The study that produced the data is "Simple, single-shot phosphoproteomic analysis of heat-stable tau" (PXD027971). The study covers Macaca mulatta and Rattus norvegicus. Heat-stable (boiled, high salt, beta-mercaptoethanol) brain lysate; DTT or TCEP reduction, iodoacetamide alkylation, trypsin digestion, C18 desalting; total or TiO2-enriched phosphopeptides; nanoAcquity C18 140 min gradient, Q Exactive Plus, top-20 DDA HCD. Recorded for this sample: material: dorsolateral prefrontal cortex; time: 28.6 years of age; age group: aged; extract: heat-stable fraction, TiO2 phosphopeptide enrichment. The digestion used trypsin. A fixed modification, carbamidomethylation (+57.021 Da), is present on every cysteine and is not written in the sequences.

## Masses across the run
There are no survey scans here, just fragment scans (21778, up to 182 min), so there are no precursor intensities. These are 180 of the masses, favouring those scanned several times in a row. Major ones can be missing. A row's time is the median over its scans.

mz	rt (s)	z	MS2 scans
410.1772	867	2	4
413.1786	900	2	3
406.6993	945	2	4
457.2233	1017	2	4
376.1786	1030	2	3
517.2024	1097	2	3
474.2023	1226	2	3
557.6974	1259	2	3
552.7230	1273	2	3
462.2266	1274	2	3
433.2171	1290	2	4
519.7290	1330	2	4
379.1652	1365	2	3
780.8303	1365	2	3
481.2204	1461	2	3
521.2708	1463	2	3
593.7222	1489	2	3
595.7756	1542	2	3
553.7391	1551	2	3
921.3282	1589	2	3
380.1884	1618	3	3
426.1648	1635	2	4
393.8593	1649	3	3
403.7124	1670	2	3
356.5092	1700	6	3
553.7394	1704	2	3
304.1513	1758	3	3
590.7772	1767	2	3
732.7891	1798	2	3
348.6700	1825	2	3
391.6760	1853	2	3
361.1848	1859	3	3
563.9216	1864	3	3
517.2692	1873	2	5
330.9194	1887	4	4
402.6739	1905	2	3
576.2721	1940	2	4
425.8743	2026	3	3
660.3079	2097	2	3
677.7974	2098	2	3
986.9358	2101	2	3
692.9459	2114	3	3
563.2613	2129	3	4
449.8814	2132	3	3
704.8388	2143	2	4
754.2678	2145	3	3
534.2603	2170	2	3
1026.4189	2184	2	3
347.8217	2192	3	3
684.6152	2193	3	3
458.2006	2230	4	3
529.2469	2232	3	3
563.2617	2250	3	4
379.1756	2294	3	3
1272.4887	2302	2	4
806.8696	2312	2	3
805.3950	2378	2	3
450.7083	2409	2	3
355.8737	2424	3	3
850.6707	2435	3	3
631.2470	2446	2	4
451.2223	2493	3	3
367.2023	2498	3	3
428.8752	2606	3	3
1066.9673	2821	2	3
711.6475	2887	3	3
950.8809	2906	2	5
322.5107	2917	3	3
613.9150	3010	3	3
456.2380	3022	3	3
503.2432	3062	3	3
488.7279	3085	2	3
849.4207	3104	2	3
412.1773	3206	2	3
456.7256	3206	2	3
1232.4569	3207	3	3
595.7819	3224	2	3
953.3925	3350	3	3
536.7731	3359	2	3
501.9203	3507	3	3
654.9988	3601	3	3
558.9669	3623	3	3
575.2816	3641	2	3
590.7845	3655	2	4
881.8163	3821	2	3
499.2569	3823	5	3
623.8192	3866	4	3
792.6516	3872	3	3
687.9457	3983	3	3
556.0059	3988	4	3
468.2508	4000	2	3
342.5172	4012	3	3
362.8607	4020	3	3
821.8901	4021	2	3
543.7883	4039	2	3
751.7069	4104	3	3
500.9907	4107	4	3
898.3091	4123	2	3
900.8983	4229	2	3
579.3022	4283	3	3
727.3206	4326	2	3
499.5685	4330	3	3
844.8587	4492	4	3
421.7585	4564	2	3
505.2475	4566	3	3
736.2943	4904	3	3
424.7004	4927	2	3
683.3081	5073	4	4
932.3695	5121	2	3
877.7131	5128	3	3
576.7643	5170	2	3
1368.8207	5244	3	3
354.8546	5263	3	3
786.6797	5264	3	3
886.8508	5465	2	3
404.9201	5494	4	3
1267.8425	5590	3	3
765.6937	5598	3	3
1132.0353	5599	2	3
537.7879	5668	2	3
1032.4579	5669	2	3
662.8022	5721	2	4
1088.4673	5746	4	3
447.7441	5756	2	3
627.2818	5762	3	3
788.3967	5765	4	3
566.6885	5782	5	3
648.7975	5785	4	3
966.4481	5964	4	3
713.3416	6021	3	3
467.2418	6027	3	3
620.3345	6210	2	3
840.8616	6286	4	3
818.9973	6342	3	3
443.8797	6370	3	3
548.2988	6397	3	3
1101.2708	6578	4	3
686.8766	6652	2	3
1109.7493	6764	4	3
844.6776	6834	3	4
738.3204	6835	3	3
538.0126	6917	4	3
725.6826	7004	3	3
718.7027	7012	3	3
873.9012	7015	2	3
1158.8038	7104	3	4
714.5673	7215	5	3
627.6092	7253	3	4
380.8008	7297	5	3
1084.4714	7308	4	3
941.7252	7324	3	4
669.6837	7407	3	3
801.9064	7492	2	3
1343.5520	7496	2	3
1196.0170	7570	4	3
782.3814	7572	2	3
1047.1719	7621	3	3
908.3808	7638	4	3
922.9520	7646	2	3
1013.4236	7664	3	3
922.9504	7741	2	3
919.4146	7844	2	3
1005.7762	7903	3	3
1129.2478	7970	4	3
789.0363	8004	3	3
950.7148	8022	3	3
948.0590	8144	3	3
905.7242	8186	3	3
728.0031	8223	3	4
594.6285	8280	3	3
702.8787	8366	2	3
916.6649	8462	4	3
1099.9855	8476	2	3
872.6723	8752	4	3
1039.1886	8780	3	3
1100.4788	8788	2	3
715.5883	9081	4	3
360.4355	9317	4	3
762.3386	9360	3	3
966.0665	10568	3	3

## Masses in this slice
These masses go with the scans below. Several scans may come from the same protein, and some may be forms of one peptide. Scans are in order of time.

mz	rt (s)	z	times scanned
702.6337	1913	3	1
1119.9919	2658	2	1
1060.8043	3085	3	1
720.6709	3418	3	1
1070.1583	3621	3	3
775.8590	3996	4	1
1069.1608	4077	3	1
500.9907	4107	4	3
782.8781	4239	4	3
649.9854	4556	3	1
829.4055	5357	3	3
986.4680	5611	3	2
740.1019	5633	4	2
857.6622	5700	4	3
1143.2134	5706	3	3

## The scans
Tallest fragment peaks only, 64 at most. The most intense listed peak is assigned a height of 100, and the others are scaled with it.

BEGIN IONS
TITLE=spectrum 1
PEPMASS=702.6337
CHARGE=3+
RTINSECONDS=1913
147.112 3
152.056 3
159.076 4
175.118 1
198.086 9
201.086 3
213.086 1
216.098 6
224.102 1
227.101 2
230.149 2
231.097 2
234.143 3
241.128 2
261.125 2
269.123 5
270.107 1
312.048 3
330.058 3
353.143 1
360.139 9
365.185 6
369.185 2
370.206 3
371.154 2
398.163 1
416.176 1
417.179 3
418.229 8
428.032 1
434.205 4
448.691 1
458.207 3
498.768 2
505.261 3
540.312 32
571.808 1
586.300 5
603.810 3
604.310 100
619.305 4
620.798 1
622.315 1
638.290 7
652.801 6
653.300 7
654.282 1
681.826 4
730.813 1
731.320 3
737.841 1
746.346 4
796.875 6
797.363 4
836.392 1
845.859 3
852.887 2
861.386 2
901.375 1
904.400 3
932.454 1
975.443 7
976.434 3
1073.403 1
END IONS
Top hit: AGSAETESATKAS[+79.9663]TDNSPSSK [0.65] / AGSAETESATKAST[+79.9663]DNSPSSK [0.30]
Fragment assignments for the leading candidate: y1 = 147.112, b3-H2O = 198.086, b3 = 216.098, y2 = 234.143, b4-H2O = 269.123, int. ETE = 360.139, b5-H2O = 398.163, b5 = 416.176, y4 = 418.229, y5 = 505.261, y6 = 619.305, y14-H3PO4++ = 681.826, y14++ = 730.813, y15-H3PO4++ = 746.346, y16-H3PO4++ = 796.875, y16++ = 845.859, y17-H3PO4++ = 861.386, y17-H2O++ = 901.375, y9-H3PO4 = 904.400, y10-H3PO4 = 975.443, y10 = 1073.403

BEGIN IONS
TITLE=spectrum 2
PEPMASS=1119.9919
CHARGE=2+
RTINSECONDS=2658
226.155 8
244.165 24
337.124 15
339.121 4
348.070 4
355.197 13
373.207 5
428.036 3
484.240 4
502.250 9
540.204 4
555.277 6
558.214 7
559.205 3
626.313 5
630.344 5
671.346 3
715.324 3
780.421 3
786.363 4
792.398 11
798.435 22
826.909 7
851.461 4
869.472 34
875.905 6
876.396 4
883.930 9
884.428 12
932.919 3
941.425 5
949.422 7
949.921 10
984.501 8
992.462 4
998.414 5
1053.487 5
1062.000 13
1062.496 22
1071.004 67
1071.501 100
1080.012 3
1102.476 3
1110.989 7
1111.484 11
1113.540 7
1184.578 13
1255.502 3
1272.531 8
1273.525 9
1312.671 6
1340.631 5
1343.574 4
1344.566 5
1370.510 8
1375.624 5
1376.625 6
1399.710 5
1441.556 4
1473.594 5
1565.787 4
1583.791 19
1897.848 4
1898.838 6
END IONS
Top hit: ASTDNS[+79.9663]PSSKAEDAPAKEEPK [0.99]
Fragment assignments: y2-H2O = 226.155, y2 = 244.165, y3-H2O = 355.197, y3 = 373.207, y4-H2O = 484.240, y4 = 502.250, int. PAKEE = 555.277, b6-H3PO4 = 558.214, y5 = 630.344, y7-H2O = 780.421, y15++ = 792.398, y7 = 798.435, y16-H3PO4++ = 826.909, y8-H2O = 851.461, y8 = 869.472, y16++ = 875.905, y17-H3PO4++ = 883.930, y17-H3PO4++ iso1 = 884.428, y17++ = 932.919, b19-H3PO4++ = 949.422, b19-H3PO4++ iso1 = 949.921, y9 = 984.501, b19++ = 998.414, precursor-H3PO4++ = 1071.004, precursor-H3PO4++ iso1 = 1071.501, precursor-H2O++ = 1110.989, precursor-NH3++ = 1111.484, y10 = 1113.540, y11 = 1184.578, b13-H3PO4 = 1272.531, b13-H3PO4 iso1 = 1273.525, y12 = 1312.671, b14-H3PO4 = 1343.574, b14-H3PO4 iso1 = 1344.566, b13 = 1370.510, y13 = 1399.710, b14 = 1441.556, y15-H2O = 1565.787, y15 = 1583.791, b19-H3PO4 = 1897.848, b19-H3PO4 iso1 = 1898.838

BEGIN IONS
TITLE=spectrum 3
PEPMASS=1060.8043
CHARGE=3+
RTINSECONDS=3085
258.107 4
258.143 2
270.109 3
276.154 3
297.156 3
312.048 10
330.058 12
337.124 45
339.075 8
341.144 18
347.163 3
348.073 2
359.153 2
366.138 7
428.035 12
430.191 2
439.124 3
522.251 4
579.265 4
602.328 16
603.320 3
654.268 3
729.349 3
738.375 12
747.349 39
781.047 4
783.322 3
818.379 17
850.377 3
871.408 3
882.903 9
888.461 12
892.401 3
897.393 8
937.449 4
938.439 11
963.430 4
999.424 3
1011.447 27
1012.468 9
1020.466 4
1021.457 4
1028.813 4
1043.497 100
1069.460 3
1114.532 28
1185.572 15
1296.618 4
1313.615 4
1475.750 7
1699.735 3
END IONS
Top hit: AGET[+79.9663]PSEEKKGEGDAATEQAAPQAPASSEEK [0.50] / AGETPS[+79.9663]EEKKGEGDAATEQAAPQAPASSEEK [0.30] / AGETPSEEKKGEGDAAT[+79.9663]EQAAPQAPASSEEK [0.05]
Fragment assignments for the leading candidate: b3 = 258.107, y2-H2O = 258.143, y2 = 276.154, int. APQ = 297.156, b4-H3PO4 = 341.144, int. TEQ = 359.153, int. ATEQ = 430.191, b4 = 439.124, y10++ = 522.251, y5 = 579.265, b7-H3PO4 = 654.268, y7-H2O = 729.349, y7 = 747.349, b8-H3PO4 = 783.322, y8 = 818.379, y18-NH3++ = 892.401, b21-H3PO4++ = 1020.466, y10 = 1043.497, b21++ = 1069.460, y11 = 1114.532, y12 = 1185.572, y13-NH3 = 1296.618, y13 = 1313.615

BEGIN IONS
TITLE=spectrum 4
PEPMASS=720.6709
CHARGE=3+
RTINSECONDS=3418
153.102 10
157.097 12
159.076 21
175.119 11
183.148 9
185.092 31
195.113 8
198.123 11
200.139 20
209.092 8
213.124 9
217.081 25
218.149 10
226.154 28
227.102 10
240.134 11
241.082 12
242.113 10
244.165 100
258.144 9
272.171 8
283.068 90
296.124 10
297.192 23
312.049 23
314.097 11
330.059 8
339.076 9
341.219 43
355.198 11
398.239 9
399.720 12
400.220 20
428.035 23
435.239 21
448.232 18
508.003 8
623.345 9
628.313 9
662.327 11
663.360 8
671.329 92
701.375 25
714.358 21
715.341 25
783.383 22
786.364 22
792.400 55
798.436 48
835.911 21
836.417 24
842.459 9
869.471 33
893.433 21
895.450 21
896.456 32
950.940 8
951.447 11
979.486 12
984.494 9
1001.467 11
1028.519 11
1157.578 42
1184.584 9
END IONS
Against scan 2, the neutral mass is about 78.98 Da lighter. Shared peaks include scan 2's y2, y7, y8, y9, y11 and y15++. Shifted by that mass, divided by the ion's charge: scan 2's y17++ to 893.433.
Top hit: ASTDN[+0.9840]SPSSKAEDAPAKEEPK [0.98]
Fragment assignments: b2 = 159.076, y2-H2O = 226.154, int. APA = 240.134, b3-H2O = 242.113, y2 = 244.165, int. PAK = 297.192, y3-H2O = 355.198, y7++ = 399.720, int. PSSK = 400.220, y8++ = 435.239, y6 = 701.375, y15-H2O++ = 783.383, y15++ = 792.400, y7 = 798.436, y16++ = 835.911, y16++ iso1 = 836.417, y8 = 869.471, y17++ = 893.433, y18++ = 950.940, y18++ iso1 = 951.447, y9 = 984.494, y19++ = 1001.467, y11 = 1184.584

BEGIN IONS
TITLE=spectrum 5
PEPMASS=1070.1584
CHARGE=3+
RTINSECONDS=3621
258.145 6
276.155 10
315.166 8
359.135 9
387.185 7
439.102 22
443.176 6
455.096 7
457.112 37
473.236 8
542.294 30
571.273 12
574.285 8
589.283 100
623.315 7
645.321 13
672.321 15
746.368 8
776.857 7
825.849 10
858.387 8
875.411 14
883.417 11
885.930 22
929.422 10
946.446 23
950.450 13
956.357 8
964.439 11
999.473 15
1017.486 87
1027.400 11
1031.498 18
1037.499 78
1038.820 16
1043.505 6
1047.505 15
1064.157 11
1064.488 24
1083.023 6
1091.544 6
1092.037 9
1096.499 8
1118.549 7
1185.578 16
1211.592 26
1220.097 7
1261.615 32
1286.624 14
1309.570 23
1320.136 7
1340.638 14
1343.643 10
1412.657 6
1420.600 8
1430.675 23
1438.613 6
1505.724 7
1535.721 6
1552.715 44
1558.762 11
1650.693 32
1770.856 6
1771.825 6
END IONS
Top hit: KGEGTTATEAAPATGSKPDEPGKAGET[+79.9663]PSEEK [0.99]
Fragment assignments: y2-H2O = 258.145, y2 = 276.155, b3 = 315.166, y3-H2O = 387.185, int. PSEE = 443.176, b5 = 473.236, int. PATGSK = 542.294, y5-H2O = 571.273, b6 = 574.285, y5 = 589.283, b7 = 645.321, b15++ = 672.321, b8 = 746.368, y15-H3PO4++ = 776.857, y15++ = 825.849, b9-NH3 = 858.387, b9 = 875.411, b19++ = 885.930, b10-NH3 = 929.422, b10 = 946.446, b20++ = 950.450, y8 = 956.357, b11-H2O = 999.473, b11 = 1017.486, y9 = 1027.400, precursor-H3PO4+++ = 1037.499, y21-H3PO4++ = 1047.505, precursor-H2O+++ = 1064.157, precursor-NH3+++ = 1064.488, b23-NH3++ = 1083.023, b23++ = 1091.544, b23++ iso1 = 1092.037, y21++ = 1096.499, b24-NH3++ = 1118.549, b13 = 1185.578, y12-H3PO4 = 1211.592, b26++ = 1220.097, b27-H3PO4++ = 1261.615, b14 = 1286.624, y12 = 1309.570, y13-H3PO4 = 1340.638, b15 = 1343.643, b16-H2O = 1412.657, y13-H2O = 1420.600, b16 = 1430.675, y13 = 1438.613, y15-H3PO4 = 1552.715, b17 = 1558.762, y15 = 1650.693, b19 = 1770.856

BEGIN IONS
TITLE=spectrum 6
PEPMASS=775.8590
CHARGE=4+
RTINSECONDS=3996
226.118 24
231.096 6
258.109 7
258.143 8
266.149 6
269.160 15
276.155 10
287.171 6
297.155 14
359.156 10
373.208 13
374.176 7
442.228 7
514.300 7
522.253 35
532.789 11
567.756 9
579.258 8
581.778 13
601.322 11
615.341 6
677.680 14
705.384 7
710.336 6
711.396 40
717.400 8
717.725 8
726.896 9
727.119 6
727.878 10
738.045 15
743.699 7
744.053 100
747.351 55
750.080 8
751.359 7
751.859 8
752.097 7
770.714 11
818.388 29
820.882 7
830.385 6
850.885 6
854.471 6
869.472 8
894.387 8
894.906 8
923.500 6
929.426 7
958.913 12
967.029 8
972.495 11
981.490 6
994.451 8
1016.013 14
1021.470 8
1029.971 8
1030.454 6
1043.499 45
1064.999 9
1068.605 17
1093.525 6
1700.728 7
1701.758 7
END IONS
Top hit: AGETPSEEKKGEGDAATEQAAPQAPASSEEK [0.90]
Fragment assignments: b3 = 258.109, y2-H2O = 258.143, y2 = 276.155, int. APQ = 297.155, b4 = 359.156, y7++ = 374.176, y10++ = 522.253, y5 = 579.258, y7 = 747.351, y8 = 818.388, b9 = 929.426, y10 = 1043.499

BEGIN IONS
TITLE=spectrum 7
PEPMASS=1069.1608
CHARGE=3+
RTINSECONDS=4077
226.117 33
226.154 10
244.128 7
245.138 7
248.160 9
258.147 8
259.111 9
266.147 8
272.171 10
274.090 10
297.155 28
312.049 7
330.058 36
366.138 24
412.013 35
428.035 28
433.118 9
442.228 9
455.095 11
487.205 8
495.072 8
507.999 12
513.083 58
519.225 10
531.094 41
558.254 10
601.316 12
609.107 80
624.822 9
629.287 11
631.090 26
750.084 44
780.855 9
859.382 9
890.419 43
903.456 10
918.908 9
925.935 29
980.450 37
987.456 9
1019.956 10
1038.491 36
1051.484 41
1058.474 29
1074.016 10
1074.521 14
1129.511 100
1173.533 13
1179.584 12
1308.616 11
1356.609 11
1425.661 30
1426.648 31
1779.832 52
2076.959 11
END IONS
Top hit: KGEGDAATEQAAPQAPASSEEKAGSAETESATK via the M+1 peak [0.90]
Fragment assignments: int. PQ = 226.117, int. AAT = 244.128, y2 = 248.160, int. EK = 258.147, b3-H2O = 297.155, b5 = 487.205, b6 = 558.254, b7 = 629.287, b9 = 859.382, y18++ = 890.419, y19++ = 925.935, y10 = 980.450, b10 = 987.456, y21++ = 1038.491, y11 = 1051.484, b11 = 1058.474, y22++ = 1074.016, y22++ iso1 = 1074.521, b12 = 1129.511, y12 = 1179.584, y13 = 1308.616, b15 = 1425.661, y18 = 1779.832

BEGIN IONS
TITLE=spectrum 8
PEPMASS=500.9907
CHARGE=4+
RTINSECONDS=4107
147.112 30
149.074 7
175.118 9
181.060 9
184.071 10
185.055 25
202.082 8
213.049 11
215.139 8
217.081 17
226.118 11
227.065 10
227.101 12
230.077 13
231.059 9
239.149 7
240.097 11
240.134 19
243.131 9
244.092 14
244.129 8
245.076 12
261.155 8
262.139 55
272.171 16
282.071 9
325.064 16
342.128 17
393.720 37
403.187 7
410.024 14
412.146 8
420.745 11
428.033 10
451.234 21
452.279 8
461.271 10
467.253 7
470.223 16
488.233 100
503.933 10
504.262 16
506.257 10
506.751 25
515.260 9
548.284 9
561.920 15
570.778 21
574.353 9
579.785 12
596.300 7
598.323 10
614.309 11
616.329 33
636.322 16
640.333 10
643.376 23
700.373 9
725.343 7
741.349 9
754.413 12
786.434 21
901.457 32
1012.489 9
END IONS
Top hit: NDEDQKIEQDGIKPEDK [0.99]
Fragment assignments: y1 = 147.112, a2 = 202.082, b2-NH3 = 213.049, int. IE-CO = 215.139, int. DE-CO = 217.081, int. DE-H2O = 227.065, int. PE = 227.101, b2 = 230.077, int. IE = 243.131, int. DQ = 244.092, y2-H2O = 244.129, int. DE = 245.076, y2 = 262.139, int. PED = 342.128, y7++ = 393.720, y8++ = 451.234, y12+++ = 467.253, y4-H2O = 470.223, y4 = 488.233, y9-H2O++ = 506.257, y9-NH3++ = 506.751, y9++ = 515.260, y14+++ = 548.284, y10-H2O++ = 570.778, y10++ = 579.785, y5-H2O = 598.323, y5 = 616.329, y11++ = 636.322, y12++ = 700.373, y7 = 786.434, y8 = 901.457, y9-NH3 = 1012.489

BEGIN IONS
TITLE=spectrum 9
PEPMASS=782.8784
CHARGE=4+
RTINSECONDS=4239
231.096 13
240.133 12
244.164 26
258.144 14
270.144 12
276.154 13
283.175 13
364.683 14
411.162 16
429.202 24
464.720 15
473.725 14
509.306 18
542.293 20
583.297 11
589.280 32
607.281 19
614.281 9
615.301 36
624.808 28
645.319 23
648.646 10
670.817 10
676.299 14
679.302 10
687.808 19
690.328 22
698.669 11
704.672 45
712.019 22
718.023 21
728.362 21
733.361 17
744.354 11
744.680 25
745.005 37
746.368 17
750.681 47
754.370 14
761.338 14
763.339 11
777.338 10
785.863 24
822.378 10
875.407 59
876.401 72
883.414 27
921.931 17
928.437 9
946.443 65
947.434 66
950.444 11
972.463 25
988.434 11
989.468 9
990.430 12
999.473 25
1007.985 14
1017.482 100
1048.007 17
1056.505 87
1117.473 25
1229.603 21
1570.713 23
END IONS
Relative to scan 5, the neutral mass is about 79.97 Da lighter. Recurring here: scan 5's b7, b8, b9, b10, b11, b20++, y2 and y5. Moved by the same mass, divided by the ion's charge: that scan's y8 to 876.401, y9 to 947.434, y12 to 1229.603, y15 to 1570.713, y15++ to 785.863.
Top hit: KGEGTTATEAAPATGSKPDEPGKAGETPSEEK [0.90]
Fragment assignments: int. TE = 231.096, int. AAP = 240.133, y2-H2O = 258.144, int. PAT = 270.144, y2 = 276.154, int. PGK = 283.175, b8-H2O++ = 364.683, b9-H2O++ = 429.202, b10-H2O++ = 464.720, b10++ = 473.725, int. PATGSK = 542.293, y5 = 589.280, y12++ = 615.301, b7 = 645.319, y19+++ = 648.646, y13-H2O++ = 670.817, y6 = 690.328, y21+++ = 704.672, y22+++ = 728.362, b8 = 746.368, y15-NH3++ = 777.338, y15++ = 785.863, b9 = 875.407, y8 = 876.401, y18++ = 921.931, b10-H2O = 928.437, b10 = 946.443, y9 = 947.434, b20++ = 950.444, y19++ = 972.463, b11-H2O = 999.473, y20++ = 1007.985, b11 = 1017.482, y21-NH3++ = 1048.007, y21++ = 1056.505, y12 = 1229.603, y15 = 1570.713

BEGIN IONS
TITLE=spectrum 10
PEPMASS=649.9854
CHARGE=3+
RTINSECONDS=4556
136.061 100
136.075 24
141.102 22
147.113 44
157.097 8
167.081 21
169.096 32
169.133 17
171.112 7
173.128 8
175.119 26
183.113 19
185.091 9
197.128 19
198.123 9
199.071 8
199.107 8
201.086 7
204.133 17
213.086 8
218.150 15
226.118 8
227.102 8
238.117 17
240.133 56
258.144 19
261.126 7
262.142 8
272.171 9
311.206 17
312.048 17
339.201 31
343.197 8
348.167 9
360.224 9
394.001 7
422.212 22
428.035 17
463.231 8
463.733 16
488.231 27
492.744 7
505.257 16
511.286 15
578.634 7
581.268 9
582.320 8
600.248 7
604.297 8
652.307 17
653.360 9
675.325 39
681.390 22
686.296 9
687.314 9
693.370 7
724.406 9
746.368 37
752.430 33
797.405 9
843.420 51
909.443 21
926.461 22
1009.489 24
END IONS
Top hit: VPAAVTAAAATT[+79.9663]PAAEDAAAK [0.95]
Fragment assignments: y1 = 147.113, a2 = 169.133, b2 = 197.128, y2 = 218.150, int. PAA = 240.133, a4 = 311.206, b4 = 339.201, y4-NH3 = 343.197, y4 = 360.224, y9++ = 422.212, y10-H3PO4++ = 463.733, int. PAAVTA = 511.286, y6 = 604.297, y7 = 675.325, b8 = 681.390, y8 = 746.368, b9 = 752.430, y9 = 843.420, y10-H3PO4 = 926.461

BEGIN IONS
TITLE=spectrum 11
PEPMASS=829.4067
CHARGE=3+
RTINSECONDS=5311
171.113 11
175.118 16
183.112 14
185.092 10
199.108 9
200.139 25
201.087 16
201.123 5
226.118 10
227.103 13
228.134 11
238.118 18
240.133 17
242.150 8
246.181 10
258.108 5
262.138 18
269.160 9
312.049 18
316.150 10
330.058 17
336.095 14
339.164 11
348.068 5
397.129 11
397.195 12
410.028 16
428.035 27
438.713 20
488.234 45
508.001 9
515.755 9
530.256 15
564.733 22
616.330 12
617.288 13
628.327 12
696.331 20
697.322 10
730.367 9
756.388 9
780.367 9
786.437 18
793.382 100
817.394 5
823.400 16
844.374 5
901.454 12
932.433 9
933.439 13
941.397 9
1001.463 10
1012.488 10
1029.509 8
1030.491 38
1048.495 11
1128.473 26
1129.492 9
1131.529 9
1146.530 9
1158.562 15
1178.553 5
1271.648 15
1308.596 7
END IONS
Top hit: QVEKNDEDQKIEQDGIKPEDK via the M+1 peak [0.45] / QVEKN[+0.9840]DEDQKIEQDGIKPEDK [0.25] / QVEKNDEDQ[+0.9840]KIEQDGIKPEDK [0.15] / other [0.15]
Fragment assignments for the leading candidate: a2 = 200.139, b2 = 228.134, y2 = 262.138, b3-H2O = 339.164, y4 = 488.234, y5 = 616.330, b6-H2O = 696.331, b6-NH3 = 697.322, y7 = 786.437, precursor-NH3+++ = 823.400, y8 = 901.454, y9-NH3 = 1012.488, y9 = 1029.509, y10 = 1158.562, y11 = 1271.648

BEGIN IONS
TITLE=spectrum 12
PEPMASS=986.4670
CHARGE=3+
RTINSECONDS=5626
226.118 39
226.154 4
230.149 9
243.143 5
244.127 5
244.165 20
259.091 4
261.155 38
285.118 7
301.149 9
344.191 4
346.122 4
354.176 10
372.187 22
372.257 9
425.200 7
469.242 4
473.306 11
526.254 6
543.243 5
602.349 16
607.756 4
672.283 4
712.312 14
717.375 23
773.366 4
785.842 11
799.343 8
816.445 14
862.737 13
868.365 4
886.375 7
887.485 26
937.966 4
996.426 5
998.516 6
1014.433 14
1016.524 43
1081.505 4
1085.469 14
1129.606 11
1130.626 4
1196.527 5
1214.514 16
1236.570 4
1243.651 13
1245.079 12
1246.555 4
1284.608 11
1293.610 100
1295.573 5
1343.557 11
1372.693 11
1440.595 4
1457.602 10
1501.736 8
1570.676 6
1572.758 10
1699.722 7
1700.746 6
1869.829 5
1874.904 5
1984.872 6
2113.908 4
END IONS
Top hit: ATAQPPTETGESSQAEENIEAVDETKPK [0.99]
Fragment assignments: b3-H2O = 226.118, y2-H2O = 226.154, int. TK = 230.149, b3 = 244.127, y2 = 244.165, int. EE = 259.091, int. TAQ = 301.149, a4 = 344.191, int. DET = 346.122, b4-H2O = 354.176, b4 = 372.187, y3 = 372.257, int. PPTE = 425.200, b5 = 469.242, y4 = 473.306, y5 = 602.349, y6 = 717.375, y7 = 816.445, y8 = 887.485, y9-H2O = 998.516, y9 = 1016.524, y20++ = 1081.505, y10 = 1129.606, y23-NH3++ = 1236.570, y11 = 1243.651, y23++ = 1245.079, y24-H2O++ = 1284.608, y24++ = 1293.610, y12 = 1372.693, y13 = 1501.736, y14 = 1572.758, y17 = 1874.904

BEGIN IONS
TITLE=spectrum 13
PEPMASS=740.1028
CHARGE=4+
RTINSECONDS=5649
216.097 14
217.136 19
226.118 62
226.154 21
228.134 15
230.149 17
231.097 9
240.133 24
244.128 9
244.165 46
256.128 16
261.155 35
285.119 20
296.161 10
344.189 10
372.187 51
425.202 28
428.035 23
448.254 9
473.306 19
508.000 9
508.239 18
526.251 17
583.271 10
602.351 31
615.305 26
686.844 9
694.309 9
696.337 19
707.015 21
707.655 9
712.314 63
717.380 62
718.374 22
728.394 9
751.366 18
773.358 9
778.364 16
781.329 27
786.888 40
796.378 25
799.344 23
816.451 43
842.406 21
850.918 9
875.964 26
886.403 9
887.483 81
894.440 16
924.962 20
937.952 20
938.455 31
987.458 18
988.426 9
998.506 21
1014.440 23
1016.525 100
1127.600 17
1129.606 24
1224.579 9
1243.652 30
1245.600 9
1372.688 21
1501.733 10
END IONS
The same neutral mass as scan 12, in a different charge state and at about the same time. The peaks in common include that scan's y6, y7, y8, y9, y10, y11, y12 and y13.
Top hit: ATAQPPTETGESSQAEENIEAVDETKPK [0.99]
Fragment assignments: int. SQ = 216.097, b3-H2O = 226.118, y2-H2O = 226.154, int. NI = 228.134, int. TK = 230.149, int. TE = 231.097, b3 = 244.128, y2 = 244.165, int. PPT = 296.161, a4 = 344.189, b4 = 372.187, int. PPTE = 425.202, y4 = 473.306, int. PPTET = 526.251, int. PPTETG = 583.271, y5 = 602.351, y12++ = 686.844, y6 = 717.380, y13++ = 751.366, b8-H2O = 778.364, y14++ = 786.888, b8 = 796.378, y7 = 816.451, y15-NH3++ = 842.406, y15++ = 850.918, y8 = 887.483, y16++ = 894.440, y17++ = 937.952, y17++ iso1 = 938.455, y9-H2O = 998.506, y9 = 1016.525, y10 = 1129.606, y11 = 1243.652, y12 = 1372.688, y13 = 1501.733

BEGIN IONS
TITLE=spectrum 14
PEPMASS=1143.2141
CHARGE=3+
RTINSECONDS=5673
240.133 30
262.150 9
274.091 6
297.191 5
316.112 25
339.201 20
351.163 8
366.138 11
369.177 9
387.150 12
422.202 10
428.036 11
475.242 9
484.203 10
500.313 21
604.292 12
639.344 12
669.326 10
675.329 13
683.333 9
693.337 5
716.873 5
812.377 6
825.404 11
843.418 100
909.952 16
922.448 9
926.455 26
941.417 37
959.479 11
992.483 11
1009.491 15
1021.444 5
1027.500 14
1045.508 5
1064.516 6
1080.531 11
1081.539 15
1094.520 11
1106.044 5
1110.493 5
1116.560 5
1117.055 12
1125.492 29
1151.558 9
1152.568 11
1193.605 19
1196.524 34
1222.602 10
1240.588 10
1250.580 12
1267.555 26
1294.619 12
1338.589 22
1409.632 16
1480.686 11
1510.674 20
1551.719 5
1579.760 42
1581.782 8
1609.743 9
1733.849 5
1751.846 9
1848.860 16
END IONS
Against scan 10, the neutral mass is about 1479.69 Da heavier. Recurring here: that scan's y6, y7 and y9.
Top hit: AEDAPAKEEPKQADVPAAVTAAAATT[+79.9663]PAAEDAAAK [0.95]
Fragment assignments: int. APA = 240.133, int. PAK = 297.191, b3 = 316.112, int. VPAA = 339.201, int. PAAE = 369.177, b4 = 387.150, b5 = 484.203, y6 = 604.292, int. PKQADV = 639.344, y7 = 675.329, b7 = 683.333, b8 = 812.377, y9-H2O = 825.404, y9 = 843.418, b18++ = 909.952, y10-H3PO4 = 926.455, b9 = 941.417, b19++ = 959.479, b10-NH3 = 1021.444, y11-H3PO4 = 1027.500, b21++ = 1045.508, b23++ = 1116.560, b23++ iso1 = 1117.055, y11 = 1125.492, b25-H2O++ = 1193.605, y12 = 1196.524, y13 = 1267.555, b12 = 1294.619, y14 = 1338.589, y15 = 1409.632, b14 = 1480.686, y16 = 1510.674, b15 = 1579.760, y17 = 1609.743, y20 = 1848.860

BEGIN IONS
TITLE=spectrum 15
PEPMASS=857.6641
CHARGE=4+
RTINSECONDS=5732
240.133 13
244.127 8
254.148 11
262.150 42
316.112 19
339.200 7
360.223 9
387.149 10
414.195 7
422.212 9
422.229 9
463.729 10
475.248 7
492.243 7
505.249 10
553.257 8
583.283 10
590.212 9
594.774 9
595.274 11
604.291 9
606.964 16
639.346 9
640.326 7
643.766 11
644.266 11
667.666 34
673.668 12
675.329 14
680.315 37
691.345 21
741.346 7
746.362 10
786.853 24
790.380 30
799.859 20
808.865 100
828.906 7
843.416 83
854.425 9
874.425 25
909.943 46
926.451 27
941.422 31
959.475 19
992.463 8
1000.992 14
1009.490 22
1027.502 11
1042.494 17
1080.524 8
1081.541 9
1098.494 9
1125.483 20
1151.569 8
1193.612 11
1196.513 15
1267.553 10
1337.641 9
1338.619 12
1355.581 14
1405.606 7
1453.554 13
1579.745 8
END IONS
Same neutral mass as scan 14, in a different charge state. Shared peaks include scan 14's b18++, b19++, y6, y7, y9, y11, y12 and y13.
Top hit: AEDAPAKEEPKQADVPAAVTAAAATT[+79.9663]PAAEDAAAK [0.98]
Fragment assignments: int. APA = 240.133, int. TAA = 244.127, b3 = 316.112, int. VPAA = 339.200, y4 = 360.223, b4 = 387.149, int. QADV = 414.195, y9++ = 422.212, y10-H3PO4++ = 463.729, y5 = 475.248, b17+++ = 583.283, y6 = 604.291, b18+++ = 606.964, int. PKQADV = 639.346, b20+++ = 673.668, y7 = 675.329, y8 = 746.362, b15++ = 790.380, y9 = 843.416, b17++ = 874.425, b18++ = 909.943, y10-H3PO4 = 926.451, b9 = 941.422, b19++ = 959.475, b20-H2O++ = 1000.992, y11-H3PO4 = 1027.502, y11 = 1125.483, y12 = 1196.513, y13 = 1267.553, b15 = 1579.745

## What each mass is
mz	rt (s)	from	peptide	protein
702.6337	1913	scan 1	AGSAETESATKAS[+79.9663]TDNSPSSK (site uncertain)	Neuromodulin (G7MKD0)
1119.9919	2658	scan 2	ASTDNS[+79.9663]PSSKAEDAPAKEEPK	Neuromodulin (G7MKD0)
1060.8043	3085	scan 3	AGET[+79.9663]PSEEKKGEGDAATEQAAPQAPASSEEK (site uncertain)	Neuromodulin (G7MKD0)
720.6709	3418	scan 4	ASTDN[+0.9840]SPSSKAEDAPAKEEPK	Neuromodulin (G7MKD0)
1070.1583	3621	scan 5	KGEGTTATEAAPATGSKPDEPGKAGET[+79.9663]PSEEK	Neuromodulin (G7MKD0)
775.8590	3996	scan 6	AGETPSEEKKGEGDAATEQAAPQAPASSEEK	Neuromodulin (G7MKD0)
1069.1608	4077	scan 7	KGEGDAATEQAAPQAPASSEEKAGSAETESATK via the M+1 peak	Neuromodulin (G7MKD0)
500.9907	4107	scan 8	NDEDQKIEQDGIKPEDK	Neuromodulin (G7MKD0)
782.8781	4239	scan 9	KGEGTTATEAAPATGSKPDEPGKAGETPSEEK	Neuromodulin (G7MKD0)
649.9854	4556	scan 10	VPAAVTAAAATT[+79.9663]PAAEDAAAK	Neuromodulin (G7MKD0)
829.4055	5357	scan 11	QVEKNDEDQKIEQDGIKPEDK via the M+1 peak (modification uncertain)	a variant or close relative of Neuromodulin (G7MKD0)
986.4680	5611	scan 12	ATAQPPTETGESSQAEENIEAVDETKPK	Neuromodulin (G7MKD0)
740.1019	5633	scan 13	ATAQPPTETGESSQAEENIEAVDETKPK	Neuromodulin (G7MKD0)
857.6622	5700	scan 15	AEDAPAKEEPKQADVPAAVTAAAATT[+79.9663]PAAEDAAAK	Neuromodulin (G7MKD0)
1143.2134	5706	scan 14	AEDAPAKEEPKQADVPAAVTAAAATT[+79.9663]PAAEDAAAK	Neuromodulin (G7MKD0)

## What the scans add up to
- Scans 1, 2, 3, 4, 5, 6, 7, 8, 9, 10, 11, 12, 13, 14 and 15: 10 peptides of Neuromodulin (EGK_11312, G7MKD0) or of its close relatives.